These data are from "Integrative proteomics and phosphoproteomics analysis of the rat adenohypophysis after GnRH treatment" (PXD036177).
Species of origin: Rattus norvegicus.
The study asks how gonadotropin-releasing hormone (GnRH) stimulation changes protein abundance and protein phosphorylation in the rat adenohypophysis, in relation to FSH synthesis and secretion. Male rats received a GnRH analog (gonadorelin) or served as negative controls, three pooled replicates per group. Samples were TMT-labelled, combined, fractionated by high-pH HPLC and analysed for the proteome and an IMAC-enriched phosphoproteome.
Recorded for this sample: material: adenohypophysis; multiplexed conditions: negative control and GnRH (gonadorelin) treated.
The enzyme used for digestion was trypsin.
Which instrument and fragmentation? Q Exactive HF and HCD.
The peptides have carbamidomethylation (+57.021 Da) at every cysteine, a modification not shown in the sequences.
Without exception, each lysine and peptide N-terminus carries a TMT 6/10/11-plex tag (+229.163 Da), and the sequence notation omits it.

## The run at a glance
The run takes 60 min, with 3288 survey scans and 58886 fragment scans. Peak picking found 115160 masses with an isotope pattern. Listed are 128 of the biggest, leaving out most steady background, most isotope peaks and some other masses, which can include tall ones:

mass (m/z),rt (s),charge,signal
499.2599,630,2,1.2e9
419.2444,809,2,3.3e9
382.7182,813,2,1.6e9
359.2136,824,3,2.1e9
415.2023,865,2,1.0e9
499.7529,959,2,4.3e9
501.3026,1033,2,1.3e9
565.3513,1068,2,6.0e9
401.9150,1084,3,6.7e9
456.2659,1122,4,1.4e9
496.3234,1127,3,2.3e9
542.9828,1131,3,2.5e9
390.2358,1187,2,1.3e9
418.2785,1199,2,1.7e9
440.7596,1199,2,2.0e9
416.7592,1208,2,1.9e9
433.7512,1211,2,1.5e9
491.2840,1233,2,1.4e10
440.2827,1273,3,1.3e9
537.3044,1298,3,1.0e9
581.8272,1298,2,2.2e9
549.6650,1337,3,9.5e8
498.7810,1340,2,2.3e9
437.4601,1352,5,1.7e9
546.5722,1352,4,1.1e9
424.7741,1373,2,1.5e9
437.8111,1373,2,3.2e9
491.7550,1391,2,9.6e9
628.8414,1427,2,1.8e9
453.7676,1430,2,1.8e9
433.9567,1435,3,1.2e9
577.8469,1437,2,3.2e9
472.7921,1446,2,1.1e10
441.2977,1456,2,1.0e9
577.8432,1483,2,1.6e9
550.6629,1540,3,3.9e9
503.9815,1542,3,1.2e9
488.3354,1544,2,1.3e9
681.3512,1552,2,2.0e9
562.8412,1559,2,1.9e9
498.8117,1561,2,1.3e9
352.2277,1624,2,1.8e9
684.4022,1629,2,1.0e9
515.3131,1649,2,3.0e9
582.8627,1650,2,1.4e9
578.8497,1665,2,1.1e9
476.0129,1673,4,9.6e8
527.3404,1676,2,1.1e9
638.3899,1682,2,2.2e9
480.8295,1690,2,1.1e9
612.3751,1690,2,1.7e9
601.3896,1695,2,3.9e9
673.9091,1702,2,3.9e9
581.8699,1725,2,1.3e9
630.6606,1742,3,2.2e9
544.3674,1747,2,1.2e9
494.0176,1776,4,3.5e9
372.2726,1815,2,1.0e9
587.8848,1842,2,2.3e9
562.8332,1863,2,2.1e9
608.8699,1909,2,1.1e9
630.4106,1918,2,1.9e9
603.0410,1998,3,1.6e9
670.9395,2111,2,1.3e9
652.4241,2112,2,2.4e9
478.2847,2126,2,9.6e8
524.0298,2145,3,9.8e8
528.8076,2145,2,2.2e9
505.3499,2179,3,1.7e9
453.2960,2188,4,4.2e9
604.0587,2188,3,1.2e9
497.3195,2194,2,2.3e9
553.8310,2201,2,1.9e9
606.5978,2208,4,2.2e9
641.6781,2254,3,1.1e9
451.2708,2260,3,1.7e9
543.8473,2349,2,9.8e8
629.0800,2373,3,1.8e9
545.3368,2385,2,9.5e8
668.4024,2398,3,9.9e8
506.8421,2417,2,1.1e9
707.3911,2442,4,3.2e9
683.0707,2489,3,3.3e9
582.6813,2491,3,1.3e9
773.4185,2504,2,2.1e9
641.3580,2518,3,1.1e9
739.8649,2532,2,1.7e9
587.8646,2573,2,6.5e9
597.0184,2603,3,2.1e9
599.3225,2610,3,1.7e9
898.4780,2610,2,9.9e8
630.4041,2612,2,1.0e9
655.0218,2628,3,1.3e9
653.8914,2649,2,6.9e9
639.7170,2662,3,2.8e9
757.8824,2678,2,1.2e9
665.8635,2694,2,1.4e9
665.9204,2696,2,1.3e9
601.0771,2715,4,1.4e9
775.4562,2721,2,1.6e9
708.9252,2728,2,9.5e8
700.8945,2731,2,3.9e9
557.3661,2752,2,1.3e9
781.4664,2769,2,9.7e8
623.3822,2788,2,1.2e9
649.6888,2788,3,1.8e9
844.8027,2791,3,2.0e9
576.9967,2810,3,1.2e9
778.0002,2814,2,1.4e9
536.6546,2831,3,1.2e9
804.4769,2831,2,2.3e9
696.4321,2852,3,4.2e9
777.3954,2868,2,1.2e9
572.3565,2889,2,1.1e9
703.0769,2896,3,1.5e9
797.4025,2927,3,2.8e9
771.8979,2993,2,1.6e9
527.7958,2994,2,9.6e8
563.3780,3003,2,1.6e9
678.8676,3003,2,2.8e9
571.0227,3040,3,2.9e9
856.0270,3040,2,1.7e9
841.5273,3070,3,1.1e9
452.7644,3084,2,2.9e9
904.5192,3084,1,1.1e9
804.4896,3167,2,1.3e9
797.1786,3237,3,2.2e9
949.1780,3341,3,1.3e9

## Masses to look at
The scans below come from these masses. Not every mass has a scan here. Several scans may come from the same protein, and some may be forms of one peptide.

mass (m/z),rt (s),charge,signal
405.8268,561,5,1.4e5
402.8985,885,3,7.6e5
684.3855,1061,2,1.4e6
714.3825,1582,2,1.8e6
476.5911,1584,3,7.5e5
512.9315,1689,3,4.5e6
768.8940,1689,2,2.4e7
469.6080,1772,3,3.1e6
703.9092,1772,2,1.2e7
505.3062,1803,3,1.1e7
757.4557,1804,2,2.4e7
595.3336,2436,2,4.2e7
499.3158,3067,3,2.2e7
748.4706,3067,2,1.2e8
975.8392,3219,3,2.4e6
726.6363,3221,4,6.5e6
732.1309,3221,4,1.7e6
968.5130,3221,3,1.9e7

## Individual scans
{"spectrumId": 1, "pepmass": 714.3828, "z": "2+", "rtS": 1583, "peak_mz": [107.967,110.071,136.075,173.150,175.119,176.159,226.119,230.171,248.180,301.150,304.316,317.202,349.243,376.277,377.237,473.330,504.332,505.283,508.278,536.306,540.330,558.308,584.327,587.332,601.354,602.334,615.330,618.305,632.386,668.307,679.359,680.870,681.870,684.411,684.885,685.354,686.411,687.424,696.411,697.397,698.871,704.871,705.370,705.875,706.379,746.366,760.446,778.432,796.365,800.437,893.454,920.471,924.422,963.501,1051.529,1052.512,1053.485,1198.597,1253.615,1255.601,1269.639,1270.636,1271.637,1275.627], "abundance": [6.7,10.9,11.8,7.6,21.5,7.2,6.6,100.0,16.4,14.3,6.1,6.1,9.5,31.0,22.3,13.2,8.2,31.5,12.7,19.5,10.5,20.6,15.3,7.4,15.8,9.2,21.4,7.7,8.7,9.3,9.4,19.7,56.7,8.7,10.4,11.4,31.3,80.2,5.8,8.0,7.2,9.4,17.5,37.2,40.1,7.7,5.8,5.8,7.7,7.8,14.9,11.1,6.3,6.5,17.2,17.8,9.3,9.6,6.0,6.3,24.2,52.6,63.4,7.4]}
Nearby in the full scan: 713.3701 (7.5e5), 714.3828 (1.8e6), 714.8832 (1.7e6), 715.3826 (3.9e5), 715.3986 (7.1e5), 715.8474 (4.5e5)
Assignment: FMCQQQK [secure]
Source protein: Bone morphogenetic protein 15 (Bmp15, E9PTU9)
Peak assignments: 230.171: whole tag, 349.243: a(1), 376.277: y(1), 377.237: b(1), 504.332: y(2), 508.278: b(2), 632.386: y(3), 668.307: b(3), 705.370: prec-18(2+), 760.446: y(4), 796.365: b(4), 920.471: y(5), 924.422: b(5), 1051.529: y(6)

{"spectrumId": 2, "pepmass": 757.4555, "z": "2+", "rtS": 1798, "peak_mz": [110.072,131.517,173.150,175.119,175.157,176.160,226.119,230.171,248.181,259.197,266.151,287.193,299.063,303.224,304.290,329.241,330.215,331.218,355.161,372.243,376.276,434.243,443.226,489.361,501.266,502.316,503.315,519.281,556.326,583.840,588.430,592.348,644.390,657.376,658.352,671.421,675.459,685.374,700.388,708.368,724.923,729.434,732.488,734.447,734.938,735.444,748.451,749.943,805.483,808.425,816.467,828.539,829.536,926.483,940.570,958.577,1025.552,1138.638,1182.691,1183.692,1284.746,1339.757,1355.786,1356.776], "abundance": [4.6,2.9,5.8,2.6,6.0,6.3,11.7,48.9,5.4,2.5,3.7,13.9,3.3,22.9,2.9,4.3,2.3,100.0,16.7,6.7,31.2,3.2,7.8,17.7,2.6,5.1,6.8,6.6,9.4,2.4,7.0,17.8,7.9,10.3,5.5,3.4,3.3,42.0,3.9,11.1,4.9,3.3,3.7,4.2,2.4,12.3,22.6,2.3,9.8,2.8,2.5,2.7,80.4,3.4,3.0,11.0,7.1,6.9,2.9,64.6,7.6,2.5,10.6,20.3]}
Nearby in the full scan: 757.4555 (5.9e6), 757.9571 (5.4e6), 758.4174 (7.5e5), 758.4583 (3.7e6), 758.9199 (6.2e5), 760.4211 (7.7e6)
Assignment: TPQEPGSVLK [secure]
Source protein: Guanine nucleotide-binding protein-like 1 (Gnl1, Q6MG06)
Peak assignments: 226.119: internal-PQ, 230.171: whole tag, 303.224: a(1), 331.218: b(1), 355.161: internal-PQE, 376.276: y(1), 489.361: y(2), 556.326: b(3), 583.840: y(9)-17(2+), 588.430: y(3), 592.348: y(9)(2+), 657.376: a(4), 675.459: y(4), 685.374: b(4), 732.488: y(5), 748.451: prec-18(2+), 829.536: y(6), 926.483: b(7), 940.570: y(7)-18, 958.577: y(7), 1025.552: b(8), 1138.638: b(9), 1183.692: y(9)

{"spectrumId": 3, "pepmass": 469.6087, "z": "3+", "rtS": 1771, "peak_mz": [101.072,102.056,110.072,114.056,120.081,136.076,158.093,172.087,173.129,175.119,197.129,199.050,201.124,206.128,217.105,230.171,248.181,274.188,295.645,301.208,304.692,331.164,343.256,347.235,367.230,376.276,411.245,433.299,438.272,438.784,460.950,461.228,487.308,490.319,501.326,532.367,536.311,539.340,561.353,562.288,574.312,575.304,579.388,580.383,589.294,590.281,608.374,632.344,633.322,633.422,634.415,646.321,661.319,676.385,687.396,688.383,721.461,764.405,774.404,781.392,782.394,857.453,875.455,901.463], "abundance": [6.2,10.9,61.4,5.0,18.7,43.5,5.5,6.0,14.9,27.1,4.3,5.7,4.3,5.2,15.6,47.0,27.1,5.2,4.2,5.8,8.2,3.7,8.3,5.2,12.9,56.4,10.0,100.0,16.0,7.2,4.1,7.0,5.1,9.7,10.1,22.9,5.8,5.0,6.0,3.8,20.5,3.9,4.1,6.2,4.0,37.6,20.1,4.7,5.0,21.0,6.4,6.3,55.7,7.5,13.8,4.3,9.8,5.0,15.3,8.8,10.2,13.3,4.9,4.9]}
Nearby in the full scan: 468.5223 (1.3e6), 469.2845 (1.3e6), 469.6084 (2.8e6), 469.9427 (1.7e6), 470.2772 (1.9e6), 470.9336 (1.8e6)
Assignment: ACEAITVGK [secure]
Source protein: Guanine nucleotide-binding protein-like 1 (Gnl1, Q6MG06)
Peak assignments: 102.056: imm. E, 230.171: whole tag, 301.208: b(1), 376.276: y(1), 433.299: y(2), 532.367: y(3), 562.288: a(3), 590.281: b(3), 633.322: a(4), 661.319: b(4), 774.404: b(5), 875.455: b(6)

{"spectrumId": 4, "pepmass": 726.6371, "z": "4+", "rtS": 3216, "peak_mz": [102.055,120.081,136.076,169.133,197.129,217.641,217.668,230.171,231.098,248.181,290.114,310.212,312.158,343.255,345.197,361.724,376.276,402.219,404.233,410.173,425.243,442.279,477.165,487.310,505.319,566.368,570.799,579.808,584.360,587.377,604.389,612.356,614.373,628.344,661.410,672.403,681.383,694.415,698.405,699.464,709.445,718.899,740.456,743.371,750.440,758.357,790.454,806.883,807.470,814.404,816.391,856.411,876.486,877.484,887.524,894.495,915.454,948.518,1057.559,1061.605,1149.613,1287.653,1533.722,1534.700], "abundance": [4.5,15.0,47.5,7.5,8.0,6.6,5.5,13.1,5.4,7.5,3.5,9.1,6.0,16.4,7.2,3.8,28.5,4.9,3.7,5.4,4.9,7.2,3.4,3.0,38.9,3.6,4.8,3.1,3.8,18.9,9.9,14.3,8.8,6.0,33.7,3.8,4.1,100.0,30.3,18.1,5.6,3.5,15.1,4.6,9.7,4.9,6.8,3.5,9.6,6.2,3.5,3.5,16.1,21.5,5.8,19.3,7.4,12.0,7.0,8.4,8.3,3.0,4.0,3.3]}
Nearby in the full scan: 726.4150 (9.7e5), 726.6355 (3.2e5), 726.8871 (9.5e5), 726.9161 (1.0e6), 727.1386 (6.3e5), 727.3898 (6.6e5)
Assignment: IPFYGSYTEMDPVIIASEGVEK [secure]
Source protein: Signal recognition particle subunit SRP54 (Srp54, Q6AYB5)
Peak assignments: 102.055: imm. E, 120.081: imm. F, 136.076: imm. Y, 169.133: internal-PV-28, 197.129: internal-PV, 230.171: whole tag, 231.098: internal-TE, 310.212: internal-PVI, 312.158: internal-DPV, 343.255: b(1), 376.276: y(1), 425.243: internal-DPVI, 477.165: internal-TEMD, 487.310: y(2)-18, 505.319: y(2), 587.377: b(3), 604.389: y(3), 661.410: y(4), 750.440: b(4), 790.454: y(5), 807.470: b(5), 876.486: b(6)-18, 877.484: y(6), 894.495: b(6), 948.518: y(7), 1057.559: b(7), 1061.605: y(8), 1287.653: b(9), 1533.722: b(11)
Probable co-eluting peptide: VNPTVFFDITADGEPLGR (3+), giving 442.279: y(4), 628.344: y(6), 740.456: b(5), 743.371: y(7), 814.404: y(8), 887.524: b(6), 915.454: y(9), 1149.613: b(8)

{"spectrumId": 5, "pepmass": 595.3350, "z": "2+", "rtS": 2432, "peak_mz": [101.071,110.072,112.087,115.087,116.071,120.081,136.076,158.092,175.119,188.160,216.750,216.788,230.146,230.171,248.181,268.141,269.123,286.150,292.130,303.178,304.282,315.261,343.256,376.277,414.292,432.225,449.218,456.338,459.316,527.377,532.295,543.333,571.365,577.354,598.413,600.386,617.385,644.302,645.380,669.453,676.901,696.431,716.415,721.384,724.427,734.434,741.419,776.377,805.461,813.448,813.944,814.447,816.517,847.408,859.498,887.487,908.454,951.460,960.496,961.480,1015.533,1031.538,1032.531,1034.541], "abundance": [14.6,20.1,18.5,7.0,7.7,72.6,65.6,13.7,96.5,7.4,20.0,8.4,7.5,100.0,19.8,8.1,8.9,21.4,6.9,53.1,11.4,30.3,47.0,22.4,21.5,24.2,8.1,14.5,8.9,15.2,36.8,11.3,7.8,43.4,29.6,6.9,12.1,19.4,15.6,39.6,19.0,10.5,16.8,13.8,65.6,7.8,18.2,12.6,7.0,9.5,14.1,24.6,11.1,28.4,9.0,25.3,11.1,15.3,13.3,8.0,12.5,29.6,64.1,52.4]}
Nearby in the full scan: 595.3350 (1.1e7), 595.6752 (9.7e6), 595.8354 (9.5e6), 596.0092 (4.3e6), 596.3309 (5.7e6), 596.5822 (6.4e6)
Assignment: LAYFYQR [secure]
Source protein: Signal recognition particle subunit SRP54 (Srp54, Q6AYB5)
Peak assignments: 101.071: imm. Q, 112.087: imm. R-17, 120.081: imm. F, 136.076: imm. Y, 158.092: y(1)-17, 175.119: y(1), 230.171: whole tag, 286.150: y(2)-17, 292.130: internal-YQ, 303.178: y(2), 315.261: a(1), 343.256: b(1), 414.292: b(2), 449.218: y(3)-17, 577.354: b(3), 696.431: a(4), 724.427: b(4), 776.377: y(5), 847.408: y(6), 859.498: a(5), 887.487: b(5), 1015.533: b(6)
Probable co-eluting peptide: ILAAAFPARPDEQR (3+), giving 456.338: b(2), 527.377: b(3), 598.413: b(4), 644.302: y(5), 669.453: b(5), 816.517: b(6)

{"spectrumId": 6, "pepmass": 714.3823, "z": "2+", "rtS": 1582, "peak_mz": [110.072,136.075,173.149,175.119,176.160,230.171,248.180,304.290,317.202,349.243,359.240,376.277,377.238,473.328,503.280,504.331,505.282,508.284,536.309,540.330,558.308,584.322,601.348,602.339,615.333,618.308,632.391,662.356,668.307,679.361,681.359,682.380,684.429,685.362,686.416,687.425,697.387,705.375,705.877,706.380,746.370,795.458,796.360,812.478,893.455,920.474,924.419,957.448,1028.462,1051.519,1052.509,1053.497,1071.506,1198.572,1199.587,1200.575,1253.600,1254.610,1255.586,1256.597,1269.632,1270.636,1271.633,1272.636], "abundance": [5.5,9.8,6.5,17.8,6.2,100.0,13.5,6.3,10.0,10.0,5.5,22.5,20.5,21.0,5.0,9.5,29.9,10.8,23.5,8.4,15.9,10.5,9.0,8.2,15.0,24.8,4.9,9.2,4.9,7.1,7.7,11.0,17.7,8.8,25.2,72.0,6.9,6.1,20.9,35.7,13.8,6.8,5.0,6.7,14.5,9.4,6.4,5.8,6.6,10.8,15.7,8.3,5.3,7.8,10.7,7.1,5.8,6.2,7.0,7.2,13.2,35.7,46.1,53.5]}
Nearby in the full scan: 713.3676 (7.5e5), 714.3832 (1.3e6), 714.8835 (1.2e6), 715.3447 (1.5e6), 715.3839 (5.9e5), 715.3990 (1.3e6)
Same precursor as scan 1 and at about the same time. The peaks in common include scan 1's b(3), b(4), b(5), y(1), y(2), y(3), y(5) and y(6).
Assignment: FMCQQQK [probable]
Source protein: Bone morphogenetic protein 15 (Bmp15, E9PTU9)
Peak assignments: 230.171: whole tag, 349.243: a(1), 376.277: y(1), 377.238: b(1), 504.331: y(2), 508.284: b(2), 632.391: y(3), 668.307: b(3), 705.375: prec-18(2+), 705.877: prec-17(2+), 706.380: prec-17(2+) isotope, 796.360: b(4), 920.474: y(5), 924.419: b(5), 1051.519: y(6)

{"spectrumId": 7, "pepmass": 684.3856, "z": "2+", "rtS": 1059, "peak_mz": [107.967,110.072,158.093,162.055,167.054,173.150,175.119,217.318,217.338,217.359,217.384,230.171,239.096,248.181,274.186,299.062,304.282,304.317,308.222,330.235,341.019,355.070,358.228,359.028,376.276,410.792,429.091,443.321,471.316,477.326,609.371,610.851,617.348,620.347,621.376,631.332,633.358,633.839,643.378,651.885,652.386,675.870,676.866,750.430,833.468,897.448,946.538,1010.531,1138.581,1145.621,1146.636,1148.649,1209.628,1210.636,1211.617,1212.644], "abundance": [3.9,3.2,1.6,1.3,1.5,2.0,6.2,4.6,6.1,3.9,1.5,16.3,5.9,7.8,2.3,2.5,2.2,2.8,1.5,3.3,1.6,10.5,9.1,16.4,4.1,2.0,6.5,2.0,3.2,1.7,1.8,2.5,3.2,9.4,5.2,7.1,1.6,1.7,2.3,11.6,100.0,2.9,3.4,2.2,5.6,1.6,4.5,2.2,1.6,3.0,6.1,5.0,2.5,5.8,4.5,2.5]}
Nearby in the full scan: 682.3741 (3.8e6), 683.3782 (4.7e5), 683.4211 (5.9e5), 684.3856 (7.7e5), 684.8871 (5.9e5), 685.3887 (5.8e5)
Assignment: QLM[+15.9949]EGSTK [probable]
Source protein: 3-hydroxyisobutyryl-CoA hydrolase, mitochondrial (Hibch, Q5XIE6)
Peak assignments: 230.171: whole tag, 330.235: a(1), 358.228: b(1), 376.276: y(1), 443.321: a(2), 471.316: b(2), 477.326: y(2), 621.376: y(4), 652.386: prec-64(2+), 675.870: prec-17(2+), 750.430: y(5), 897.448: y(6), 946.538: y(7)-64, 1010.531: y(7)

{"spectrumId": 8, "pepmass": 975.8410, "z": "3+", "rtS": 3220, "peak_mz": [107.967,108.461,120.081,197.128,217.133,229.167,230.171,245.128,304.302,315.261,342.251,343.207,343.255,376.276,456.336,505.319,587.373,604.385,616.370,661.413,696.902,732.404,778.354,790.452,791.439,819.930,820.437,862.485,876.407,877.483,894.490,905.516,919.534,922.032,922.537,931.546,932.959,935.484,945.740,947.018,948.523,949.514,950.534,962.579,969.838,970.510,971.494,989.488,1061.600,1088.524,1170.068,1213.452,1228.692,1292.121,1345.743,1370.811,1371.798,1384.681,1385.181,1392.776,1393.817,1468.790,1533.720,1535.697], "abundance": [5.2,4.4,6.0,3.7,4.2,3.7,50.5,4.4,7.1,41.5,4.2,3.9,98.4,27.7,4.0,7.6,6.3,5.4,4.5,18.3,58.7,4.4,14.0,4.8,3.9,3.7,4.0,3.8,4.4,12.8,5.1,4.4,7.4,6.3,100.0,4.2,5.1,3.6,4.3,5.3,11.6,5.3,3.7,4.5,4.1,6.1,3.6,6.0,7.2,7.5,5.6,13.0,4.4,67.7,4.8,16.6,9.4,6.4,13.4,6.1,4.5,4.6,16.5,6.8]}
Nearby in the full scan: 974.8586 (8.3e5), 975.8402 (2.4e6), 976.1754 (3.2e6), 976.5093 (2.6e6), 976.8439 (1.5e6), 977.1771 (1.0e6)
Assignment: no confident match

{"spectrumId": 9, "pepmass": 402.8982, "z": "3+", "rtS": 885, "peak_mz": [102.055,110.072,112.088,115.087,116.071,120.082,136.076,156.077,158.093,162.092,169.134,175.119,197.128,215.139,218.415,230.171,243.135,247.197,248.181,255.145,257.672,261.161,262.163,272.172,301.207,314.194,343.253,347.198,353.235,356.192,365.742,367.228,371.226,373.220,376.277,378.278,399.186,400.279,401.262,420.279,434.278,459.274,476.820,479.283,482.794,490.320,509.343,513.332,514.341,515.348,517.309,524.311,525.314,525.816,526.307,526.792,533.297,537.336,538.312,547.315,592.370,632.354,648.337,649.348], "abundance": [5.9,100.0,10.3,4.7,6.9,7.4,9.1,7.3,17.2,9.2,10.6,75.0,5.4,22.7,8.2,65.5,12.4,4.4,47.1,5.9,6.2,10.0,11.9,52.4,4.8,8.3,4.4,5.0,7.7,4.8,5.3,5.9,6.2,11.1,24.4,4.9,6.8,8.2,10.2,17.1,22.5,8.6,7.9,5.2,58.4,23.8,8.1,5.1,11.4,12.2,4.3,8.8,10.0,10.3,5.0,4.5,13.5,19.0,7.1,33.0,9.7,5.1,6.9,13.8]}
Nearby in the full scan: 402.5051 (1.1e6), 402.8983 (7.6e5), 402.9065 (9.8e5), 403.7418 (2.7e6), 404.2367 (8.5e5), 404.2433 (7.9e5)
Assignment: IGHPVSDPR [uncertain]
Source protein: Similar to FLJ20689 (Predicted), isoform CRA_a (Gpatch2l, A6JE58), if the peptide is right
Peak assignments: 110.072: imm. H, 112.088: imm. R-17, 158.093: y(1)-17, 175.119: y(1), 230.171: whole tag, 255.145: y(2)-17, 272.172: y(2), 343.253: b(1), 367.228: b(5)(2+), 399.186: internal-PVSD, 400.279: b(2), 509.343: a(3), 537.336: b(3)

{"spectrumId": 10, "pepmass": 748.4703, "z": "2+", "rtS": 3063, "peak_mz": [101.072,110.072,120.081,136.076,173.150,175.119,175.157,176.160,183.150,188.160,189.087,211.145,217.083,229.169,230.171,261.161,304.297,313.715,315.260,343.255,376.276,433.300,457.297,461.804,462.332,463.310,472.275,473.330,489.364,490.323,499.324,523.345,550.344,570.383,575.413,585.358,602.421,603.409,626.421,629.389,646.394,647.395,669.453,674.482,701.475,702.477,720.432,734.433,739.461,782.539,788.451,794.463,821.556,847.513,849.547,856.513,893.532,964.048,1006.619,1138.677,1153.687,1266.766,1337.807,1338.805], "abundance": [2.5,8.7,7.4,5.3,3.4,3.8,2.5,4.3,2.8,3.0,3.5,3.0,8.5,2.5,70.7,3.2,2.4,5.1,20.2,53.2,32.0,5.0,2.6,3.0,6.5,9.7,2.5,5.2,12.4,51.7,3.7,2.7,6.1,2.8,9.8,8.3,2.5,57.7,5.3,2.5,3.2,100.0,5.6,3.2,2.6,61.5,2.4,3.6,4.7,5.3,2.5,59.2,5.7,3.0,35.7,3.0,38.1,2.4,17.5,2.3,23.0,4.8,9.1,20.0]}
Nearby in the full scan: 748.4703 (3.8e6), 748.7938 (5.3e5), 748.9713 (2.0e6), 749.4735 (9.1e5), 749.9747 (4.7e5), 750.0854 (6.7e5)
Assignment: LFIVFPSSK [secure]
Source protein: Hemoglobin alpha, adult chain 3 (Hba-a1, A0A0A0MP82) (or a close relative)
Peak assignments: 120.081: imm. F, 230.171: whole tag, 261.161: internal-FI, 315.260: a(1), 343.255: b(1), 376.276: y(1), 462.332: a(2), 463.310: y(2), 490.323: b(2), 550.344: y(3), 575.413: a(3), 603.409: b(3), 629.389: y(4)-18, 647.395: y(4), 674.482: a(4), 702.477: b(4), 739.461: prec-18(2+), 794.463: y(5), 821.556: a(5), 849.547: b(5), 893.532: y(6), 1006.619: y(7), 1153.687: y(8)

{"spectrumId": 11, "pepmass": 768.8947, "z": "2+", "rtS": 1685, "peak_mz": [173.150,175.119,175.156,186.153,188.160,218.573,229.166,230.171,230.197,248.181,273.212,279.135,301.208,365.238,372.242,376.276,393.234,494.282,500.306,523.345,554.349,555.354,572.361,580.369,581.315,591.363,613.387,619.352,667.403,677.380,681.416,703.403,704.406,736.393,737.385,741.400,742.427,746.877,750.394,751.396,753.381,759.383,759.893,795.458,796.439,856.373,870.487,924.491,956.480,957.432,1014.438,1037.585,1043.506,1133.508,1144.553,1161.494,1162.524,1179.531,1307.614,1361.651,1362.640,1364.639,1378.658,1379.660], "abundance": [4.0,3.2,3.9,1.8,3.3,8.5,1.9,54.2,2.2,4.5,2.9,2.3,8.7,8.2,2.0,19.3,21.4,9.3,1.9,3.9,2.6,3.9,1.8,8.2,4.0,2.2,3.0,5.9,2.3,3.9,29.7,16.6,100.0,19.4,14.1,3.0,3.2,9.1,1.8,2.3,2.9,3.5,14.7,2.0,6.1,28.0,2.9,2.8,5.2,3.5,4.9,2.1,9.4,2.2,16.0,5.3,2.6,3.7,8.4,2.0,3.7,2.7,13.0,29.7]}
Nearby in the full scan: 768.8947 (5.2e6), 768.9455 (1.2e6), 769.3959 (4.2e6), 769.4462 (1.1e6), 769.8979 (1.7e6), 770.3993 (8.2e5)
Assignment: YTSCDTGFK [secure]
Source protein: Cytosolic purine 5'-nucleotidase (Nt5c2, D3ZMY7)
Peak assignments: 230.171: whole tag, 365.238: a(1), 376.276: y(1), 393.234: b(1), 494.282: b(2), 523.345: y(2), 580.369: y(3), 581.315: b(3), 681.416: y(4), 759.893: prec-18(2+), 796.439: y(5), 856.373: b(5), 956.480: y(6), 1014.438: b(7), 1043.506: y(7), 1144.553: y(8)

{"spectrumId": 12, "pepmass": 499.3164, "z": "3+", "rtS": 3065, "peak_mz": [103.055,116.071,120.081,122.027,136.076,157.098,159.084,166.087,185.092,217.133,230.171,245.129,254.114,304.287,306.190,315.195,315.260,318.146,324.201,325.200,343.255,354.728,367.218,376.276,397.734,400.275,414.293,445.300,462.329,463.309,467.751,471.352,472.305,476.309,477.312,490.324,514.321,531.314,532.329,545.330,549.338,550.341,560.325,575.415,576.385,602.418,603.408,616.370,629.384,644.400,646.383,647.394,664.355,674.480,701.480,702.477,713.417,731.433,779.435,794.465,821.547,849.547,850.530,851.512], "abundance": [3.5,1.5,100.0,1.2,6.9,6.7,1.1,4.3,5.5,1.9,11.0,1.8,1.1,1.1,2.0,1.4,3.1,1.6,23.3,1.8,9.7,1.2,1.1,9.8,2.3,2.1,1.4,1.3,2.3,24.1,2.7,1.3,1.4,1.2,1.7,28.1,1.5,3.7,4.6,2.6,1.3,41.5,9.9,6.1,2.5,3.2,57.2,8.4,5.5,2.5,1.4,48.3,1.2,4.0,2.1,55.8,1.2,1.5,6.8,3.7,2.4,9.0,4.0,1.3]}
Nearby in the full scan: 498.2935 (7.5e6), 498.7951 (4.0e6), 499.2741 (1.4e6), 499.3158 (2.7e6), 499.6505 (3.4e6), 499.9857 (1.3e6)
Same neutral mass as scan 10, at another charge and at about the same time. Recurring here: that scan's b(3), b(4), b(5), y(1), y(2), y(3), y(4) and y(5).
Assignment: LFIVFPSSK [secure]
Source protein: Hemoglobin alpha, adult chain 3 (Hba-a1, A0A0A0MP82) (or a close relative)
Peak assignments: 120.081: imm. F, 157.098: internal-PS-28, 185.092: internal-PS, 217.133: internal-FP-28, 230.171: whole tag, 245.129: internal-FP, 315.195: y(4)-18(2+), 315.260: a(1), 324.201: y(4)(2+), 343.255: b(1), 376.276: y(1), 397.734: y(5)(2+), 445.300: y(2)-18, 462.329: a(2), 463.309: y(2), 490.324: b(2), 532.329: y(3)-18, 550.341: y(3), 575.415: a(3), 603.408: b(3), 629.384: y(4)-18, 647.394: y(4), 674.480: a(4), 702.477: b(4), 794.465: y(5), 821.547: a(5), 849.547: b(5)

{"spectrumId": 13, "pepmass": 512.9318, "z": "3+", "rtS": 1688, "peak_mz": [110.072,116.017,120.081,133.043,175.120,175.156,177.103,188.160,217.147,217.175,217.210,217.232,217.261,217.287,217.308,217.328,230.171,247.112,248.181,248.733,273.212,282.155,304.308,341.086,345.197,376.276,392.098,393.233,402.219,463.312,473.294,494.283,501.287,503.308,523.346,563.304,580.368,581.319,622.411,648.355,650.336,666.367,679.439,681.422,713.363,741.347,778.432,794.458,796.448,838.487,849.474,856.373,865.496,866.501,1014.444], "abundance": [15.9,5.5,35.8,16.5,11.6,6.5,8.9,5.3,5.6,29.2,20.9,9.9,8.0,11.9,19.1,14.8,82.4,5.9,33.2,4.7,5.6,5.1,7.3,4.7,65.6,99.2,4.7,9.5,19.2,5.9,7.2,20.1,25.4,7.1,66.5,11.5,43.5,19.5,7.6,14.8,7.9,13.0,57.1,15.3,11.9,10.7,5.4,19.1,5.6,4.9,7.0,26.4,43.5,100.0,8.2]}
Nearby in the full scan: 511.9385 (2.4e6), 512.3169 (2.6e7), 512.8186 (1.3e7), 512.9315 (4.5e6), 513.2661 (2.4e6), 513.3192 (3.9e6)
Same neutral mass as scan 11, in a different charge state and at about the same time. Recurring here: that scan's b(3), b(5), b(7), y(1), y(2), y(3), y(4) and y(5).
Assignment: YTSCDTGFK [secure]
Source protein: Cytosolic purine 5'-nucleotidase (Nt5c2, D3ZMY7)
Peak assignments: 120.081: imm. F, 133.043: imm. C(cam), 230.171: whole tag, 376.276: y(1), 393.233: b(1), 494.283: b(2), 523.346: y(2), 563.304: b(3)-18, 580.368: y(3), 581.319: b(3), 681.422: y(4), 741.347: b(4), 778.432: y(5)-18, 796.448: y(5), 856.373: b(5), 1014.444: b(7)

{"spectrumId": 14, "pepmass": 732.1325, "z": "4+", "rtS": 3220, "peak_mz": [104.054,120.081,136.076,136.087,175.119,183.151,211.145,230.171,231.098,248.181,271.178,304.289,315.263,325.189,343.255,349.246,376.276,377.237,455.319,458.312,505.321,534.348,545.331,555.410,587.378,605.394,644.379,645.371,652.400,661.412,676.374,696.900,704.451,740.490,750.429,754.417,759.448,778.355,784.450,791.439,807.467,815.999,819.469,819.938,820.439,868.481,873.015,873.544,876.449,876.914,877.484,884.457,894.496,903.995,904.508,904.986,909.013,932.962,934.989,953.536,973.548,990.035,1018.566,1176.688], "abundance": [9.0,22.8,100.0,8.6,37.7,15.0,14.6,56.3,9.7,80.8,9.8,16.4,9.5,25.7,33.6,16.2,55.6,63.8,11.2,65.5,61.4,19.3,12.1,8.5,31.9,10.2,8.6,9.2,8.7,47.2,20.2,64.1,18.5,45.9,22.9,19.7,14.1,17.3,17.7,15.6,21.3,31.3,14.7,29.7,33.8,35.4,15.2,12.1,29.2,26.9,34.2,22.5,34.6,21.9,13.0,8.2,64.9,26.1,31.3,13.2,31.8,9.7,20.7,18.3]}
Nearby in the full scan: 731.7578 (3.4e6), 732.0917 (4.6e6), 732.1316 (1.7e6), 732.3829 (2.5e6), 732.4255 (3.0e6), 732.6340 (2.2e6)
Relative to scan 4, the neutral mass is about 21.98 Da heavier. Shared peaks include that scan's b(1), b(3), b(5), b(6), y(1), y(2), y(4) and y(6).
Assignment: IPFYGSYTEMDPVIIASEGVEK + a sodium ion in place of a proton (+21.982 Da) (site open) [probable]
Source protein: Signal recognition particle subunit SRP54 (Srp54, Q6AYB5)
Peak assignments: 104.054: imm. M, 120.081: imm. F, 136.076: imm. Y, 230.171: whole tag, 315.263: a(1), 343.255: b(1), 376.276: y(1), 505.321: y(2), 587.378: b(3), 644.379: y(4)-17, 661.412: y(4), 754.417: y(12)(2+), 807.467: b(5), 819.938: y(13)(2+), 820.439: y(13)(2+) isotope, 877.484: y(6), 884.457: y(14)(2+), 894.496: b(6), 934.989: y(15)(2+)

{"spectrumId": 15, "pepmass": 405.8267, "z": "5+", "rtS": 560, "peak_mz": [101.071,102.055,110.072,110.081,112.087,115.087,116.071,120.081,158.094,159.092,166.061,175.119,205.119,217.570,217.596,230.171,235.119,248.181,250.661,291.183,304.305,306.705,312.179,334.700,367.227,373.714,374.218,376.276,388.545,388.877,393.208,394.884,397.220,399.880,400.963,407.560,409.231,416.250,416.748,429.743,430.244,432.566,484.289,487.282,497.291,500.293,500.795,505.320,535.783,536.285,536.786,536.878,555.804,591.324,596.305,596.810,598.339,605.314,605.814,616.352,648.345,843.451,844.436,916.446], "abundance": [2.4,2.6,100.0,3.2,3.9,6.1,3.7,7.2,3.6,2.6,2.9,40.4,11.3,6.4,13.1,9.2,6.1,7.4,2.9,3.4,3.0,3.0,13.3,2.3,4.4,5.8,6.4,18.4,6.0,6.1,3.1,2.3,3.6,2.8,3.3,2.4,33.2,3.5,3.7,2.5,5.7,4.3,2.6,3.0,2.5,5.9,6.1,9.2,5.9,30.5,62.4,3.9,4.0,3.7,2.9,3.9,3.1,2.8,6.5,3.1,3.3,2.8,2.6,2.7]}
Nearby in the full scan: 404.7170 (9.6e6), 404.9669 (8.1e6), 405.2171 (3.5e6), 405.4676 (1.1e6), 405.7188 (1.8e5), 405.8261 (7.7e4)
Assignment: ITHSPHAHANPQEK [probable]
Source protein: Ephrin-A1 (Efna1, P97553)
Peak assignments: 101.071: imm. Q, 102.055: imm. E, 110.072: imm. H, 230.171: whole tag, 291.183: b(3)(2+), 334.700: b(4)(2+), 374.218: b(5)-18(2+), 376.276: y(1), 432.566: b(10)(3+), 505.320: y(2), 555.804: b(8)(2+), 591.324: b(9)(2+), 616.352: y(3)-17, 648.345: b(10)(2+)

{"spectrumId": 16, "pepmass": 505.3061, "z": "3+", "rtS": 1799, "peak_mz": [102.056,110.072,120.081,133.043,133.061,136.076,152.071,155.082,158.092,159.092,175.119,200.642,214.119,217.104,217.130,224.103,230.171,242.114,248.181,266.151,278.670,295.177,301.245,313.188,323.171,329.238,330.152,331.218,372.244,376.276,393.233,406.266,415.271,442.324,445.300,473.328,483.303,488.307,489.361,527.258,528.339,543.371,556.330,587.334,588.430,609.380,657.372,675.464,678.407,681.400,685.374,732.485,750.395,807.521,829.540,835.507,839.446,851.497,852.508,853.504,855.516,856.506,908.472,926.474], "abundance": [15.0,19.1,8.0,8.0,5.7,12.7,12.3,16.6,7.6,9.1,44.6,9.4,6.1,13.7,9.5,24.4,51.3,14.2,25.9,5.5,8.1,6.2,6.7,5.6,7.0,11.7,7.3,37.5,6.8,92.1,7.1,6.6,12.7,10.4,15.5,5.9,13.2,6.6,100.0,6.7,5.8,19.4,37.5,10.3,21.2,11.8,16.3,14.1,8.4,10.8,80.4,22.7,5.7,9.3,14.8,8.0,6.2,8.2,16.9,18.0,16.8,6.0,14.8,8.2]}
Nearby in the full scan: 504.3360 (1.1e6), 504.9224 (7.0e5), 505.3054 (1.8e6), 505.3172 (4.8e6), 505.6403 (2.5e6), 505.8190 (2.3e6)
The same neutral mass as scan 2, in a different charge state and at about the same time. The peaks in common include that scan's b(4), b(7), y(1), y(2), y(3), y(4), y(5) and y(6).
Assignment: TPQEPGSVLK [secure]
Source protein: Guanine nucleotide-binding protein-like 1 (Gnl1, Q6MG06)
Peak assignments: 102.056: imm. E, 155.082: internal-PG, 224.103: internal-PGS-18, 230.171: whole tag, 242.114: internal-PGS, 331.218: b(1), 376.276: y(1), 406.266: y(6)-18(2+), 415.271: y(6)(2+), 489.361: y(2), 528.339: a(3), 556.330: b(3), 588.430: y(3), 675.464: y(4), 685.374: b(4), 732.485: y(5), 829.540: y(6), 839.446: b(6), 908.472: b(7)-18, 926.474: b(7)

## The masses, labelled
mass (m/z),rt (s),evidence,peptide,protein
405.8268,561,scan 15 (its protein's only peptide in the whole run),ITHSPHAHANPQEK,Efna1 (rests on one peptide)
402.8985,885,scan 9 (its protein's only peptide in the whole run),IGHPVSDPR (uncertain),"Gpatch2l, if the peptide is right (rests on one peptide)"
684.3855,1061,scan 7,QLM[+15.9949]EGSTK,Hibch
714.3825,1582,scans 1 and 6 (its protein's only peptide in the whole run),FMCQQQK,Bmp15 (rests on one peptide)
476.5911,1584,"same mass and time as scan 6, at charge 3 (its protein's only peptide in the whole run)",FMCQQQK,Bmp15 (rests on one peptide)
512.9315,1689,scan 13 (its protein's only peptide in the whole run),YTSCDTGFK,Nt5c2 (rests on one peptide)
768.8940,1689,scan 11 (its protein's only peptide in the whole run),YTSCDTGFK,Nt5c2 (rests on one peptide)
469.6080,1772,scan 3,ACEAITVGK,Gnl1
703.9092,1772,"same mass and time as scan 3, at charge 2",ACEAITVGK,Gnl1
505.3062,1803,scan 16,TPQEPGSVLK,Gnl1
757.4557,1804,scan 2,TPQEPGSVLK,Gnl1
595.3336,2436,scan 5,LAYFYQR,Srp54
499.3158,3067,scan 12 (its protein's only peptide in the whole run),LFIVFPSSK,Hba-a1 (or a close relative) (rests on one peptide)
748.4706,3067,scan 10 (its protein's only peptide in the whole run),LFIVFPSSK,Hba-a1 (or a close relative) (rests on one peptide)
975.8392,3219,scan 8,unknown,-
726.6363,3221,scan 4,IPFYGSYTEMDPVIIASEGVEK,Srp54
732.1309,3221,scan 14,"IPFYGSYTEMDPVIIASEGVEK and a sodium ion in place of a proton (+21.982 Da), position not fixed by the fragments",Srp54
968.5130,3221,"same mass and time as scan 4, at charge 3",IPFYGSYTEMDPVIIASEGVEK,Srp54

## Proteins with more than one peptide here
- Scans 2, 3 and 16: 2 peptides of Guanine nucleotide-binding protein-like 1 (Gnl1, Q6MG06). These scans cover residues 263-272 and 293-301 of its 607 residues.
- Scans 4, 5 and 14: 2 peptides of Signal recognition particle subunit SRP54 (Srp54, Q6AYB5). These scans cover residues 121-127 and 157-178 of its 504 residues.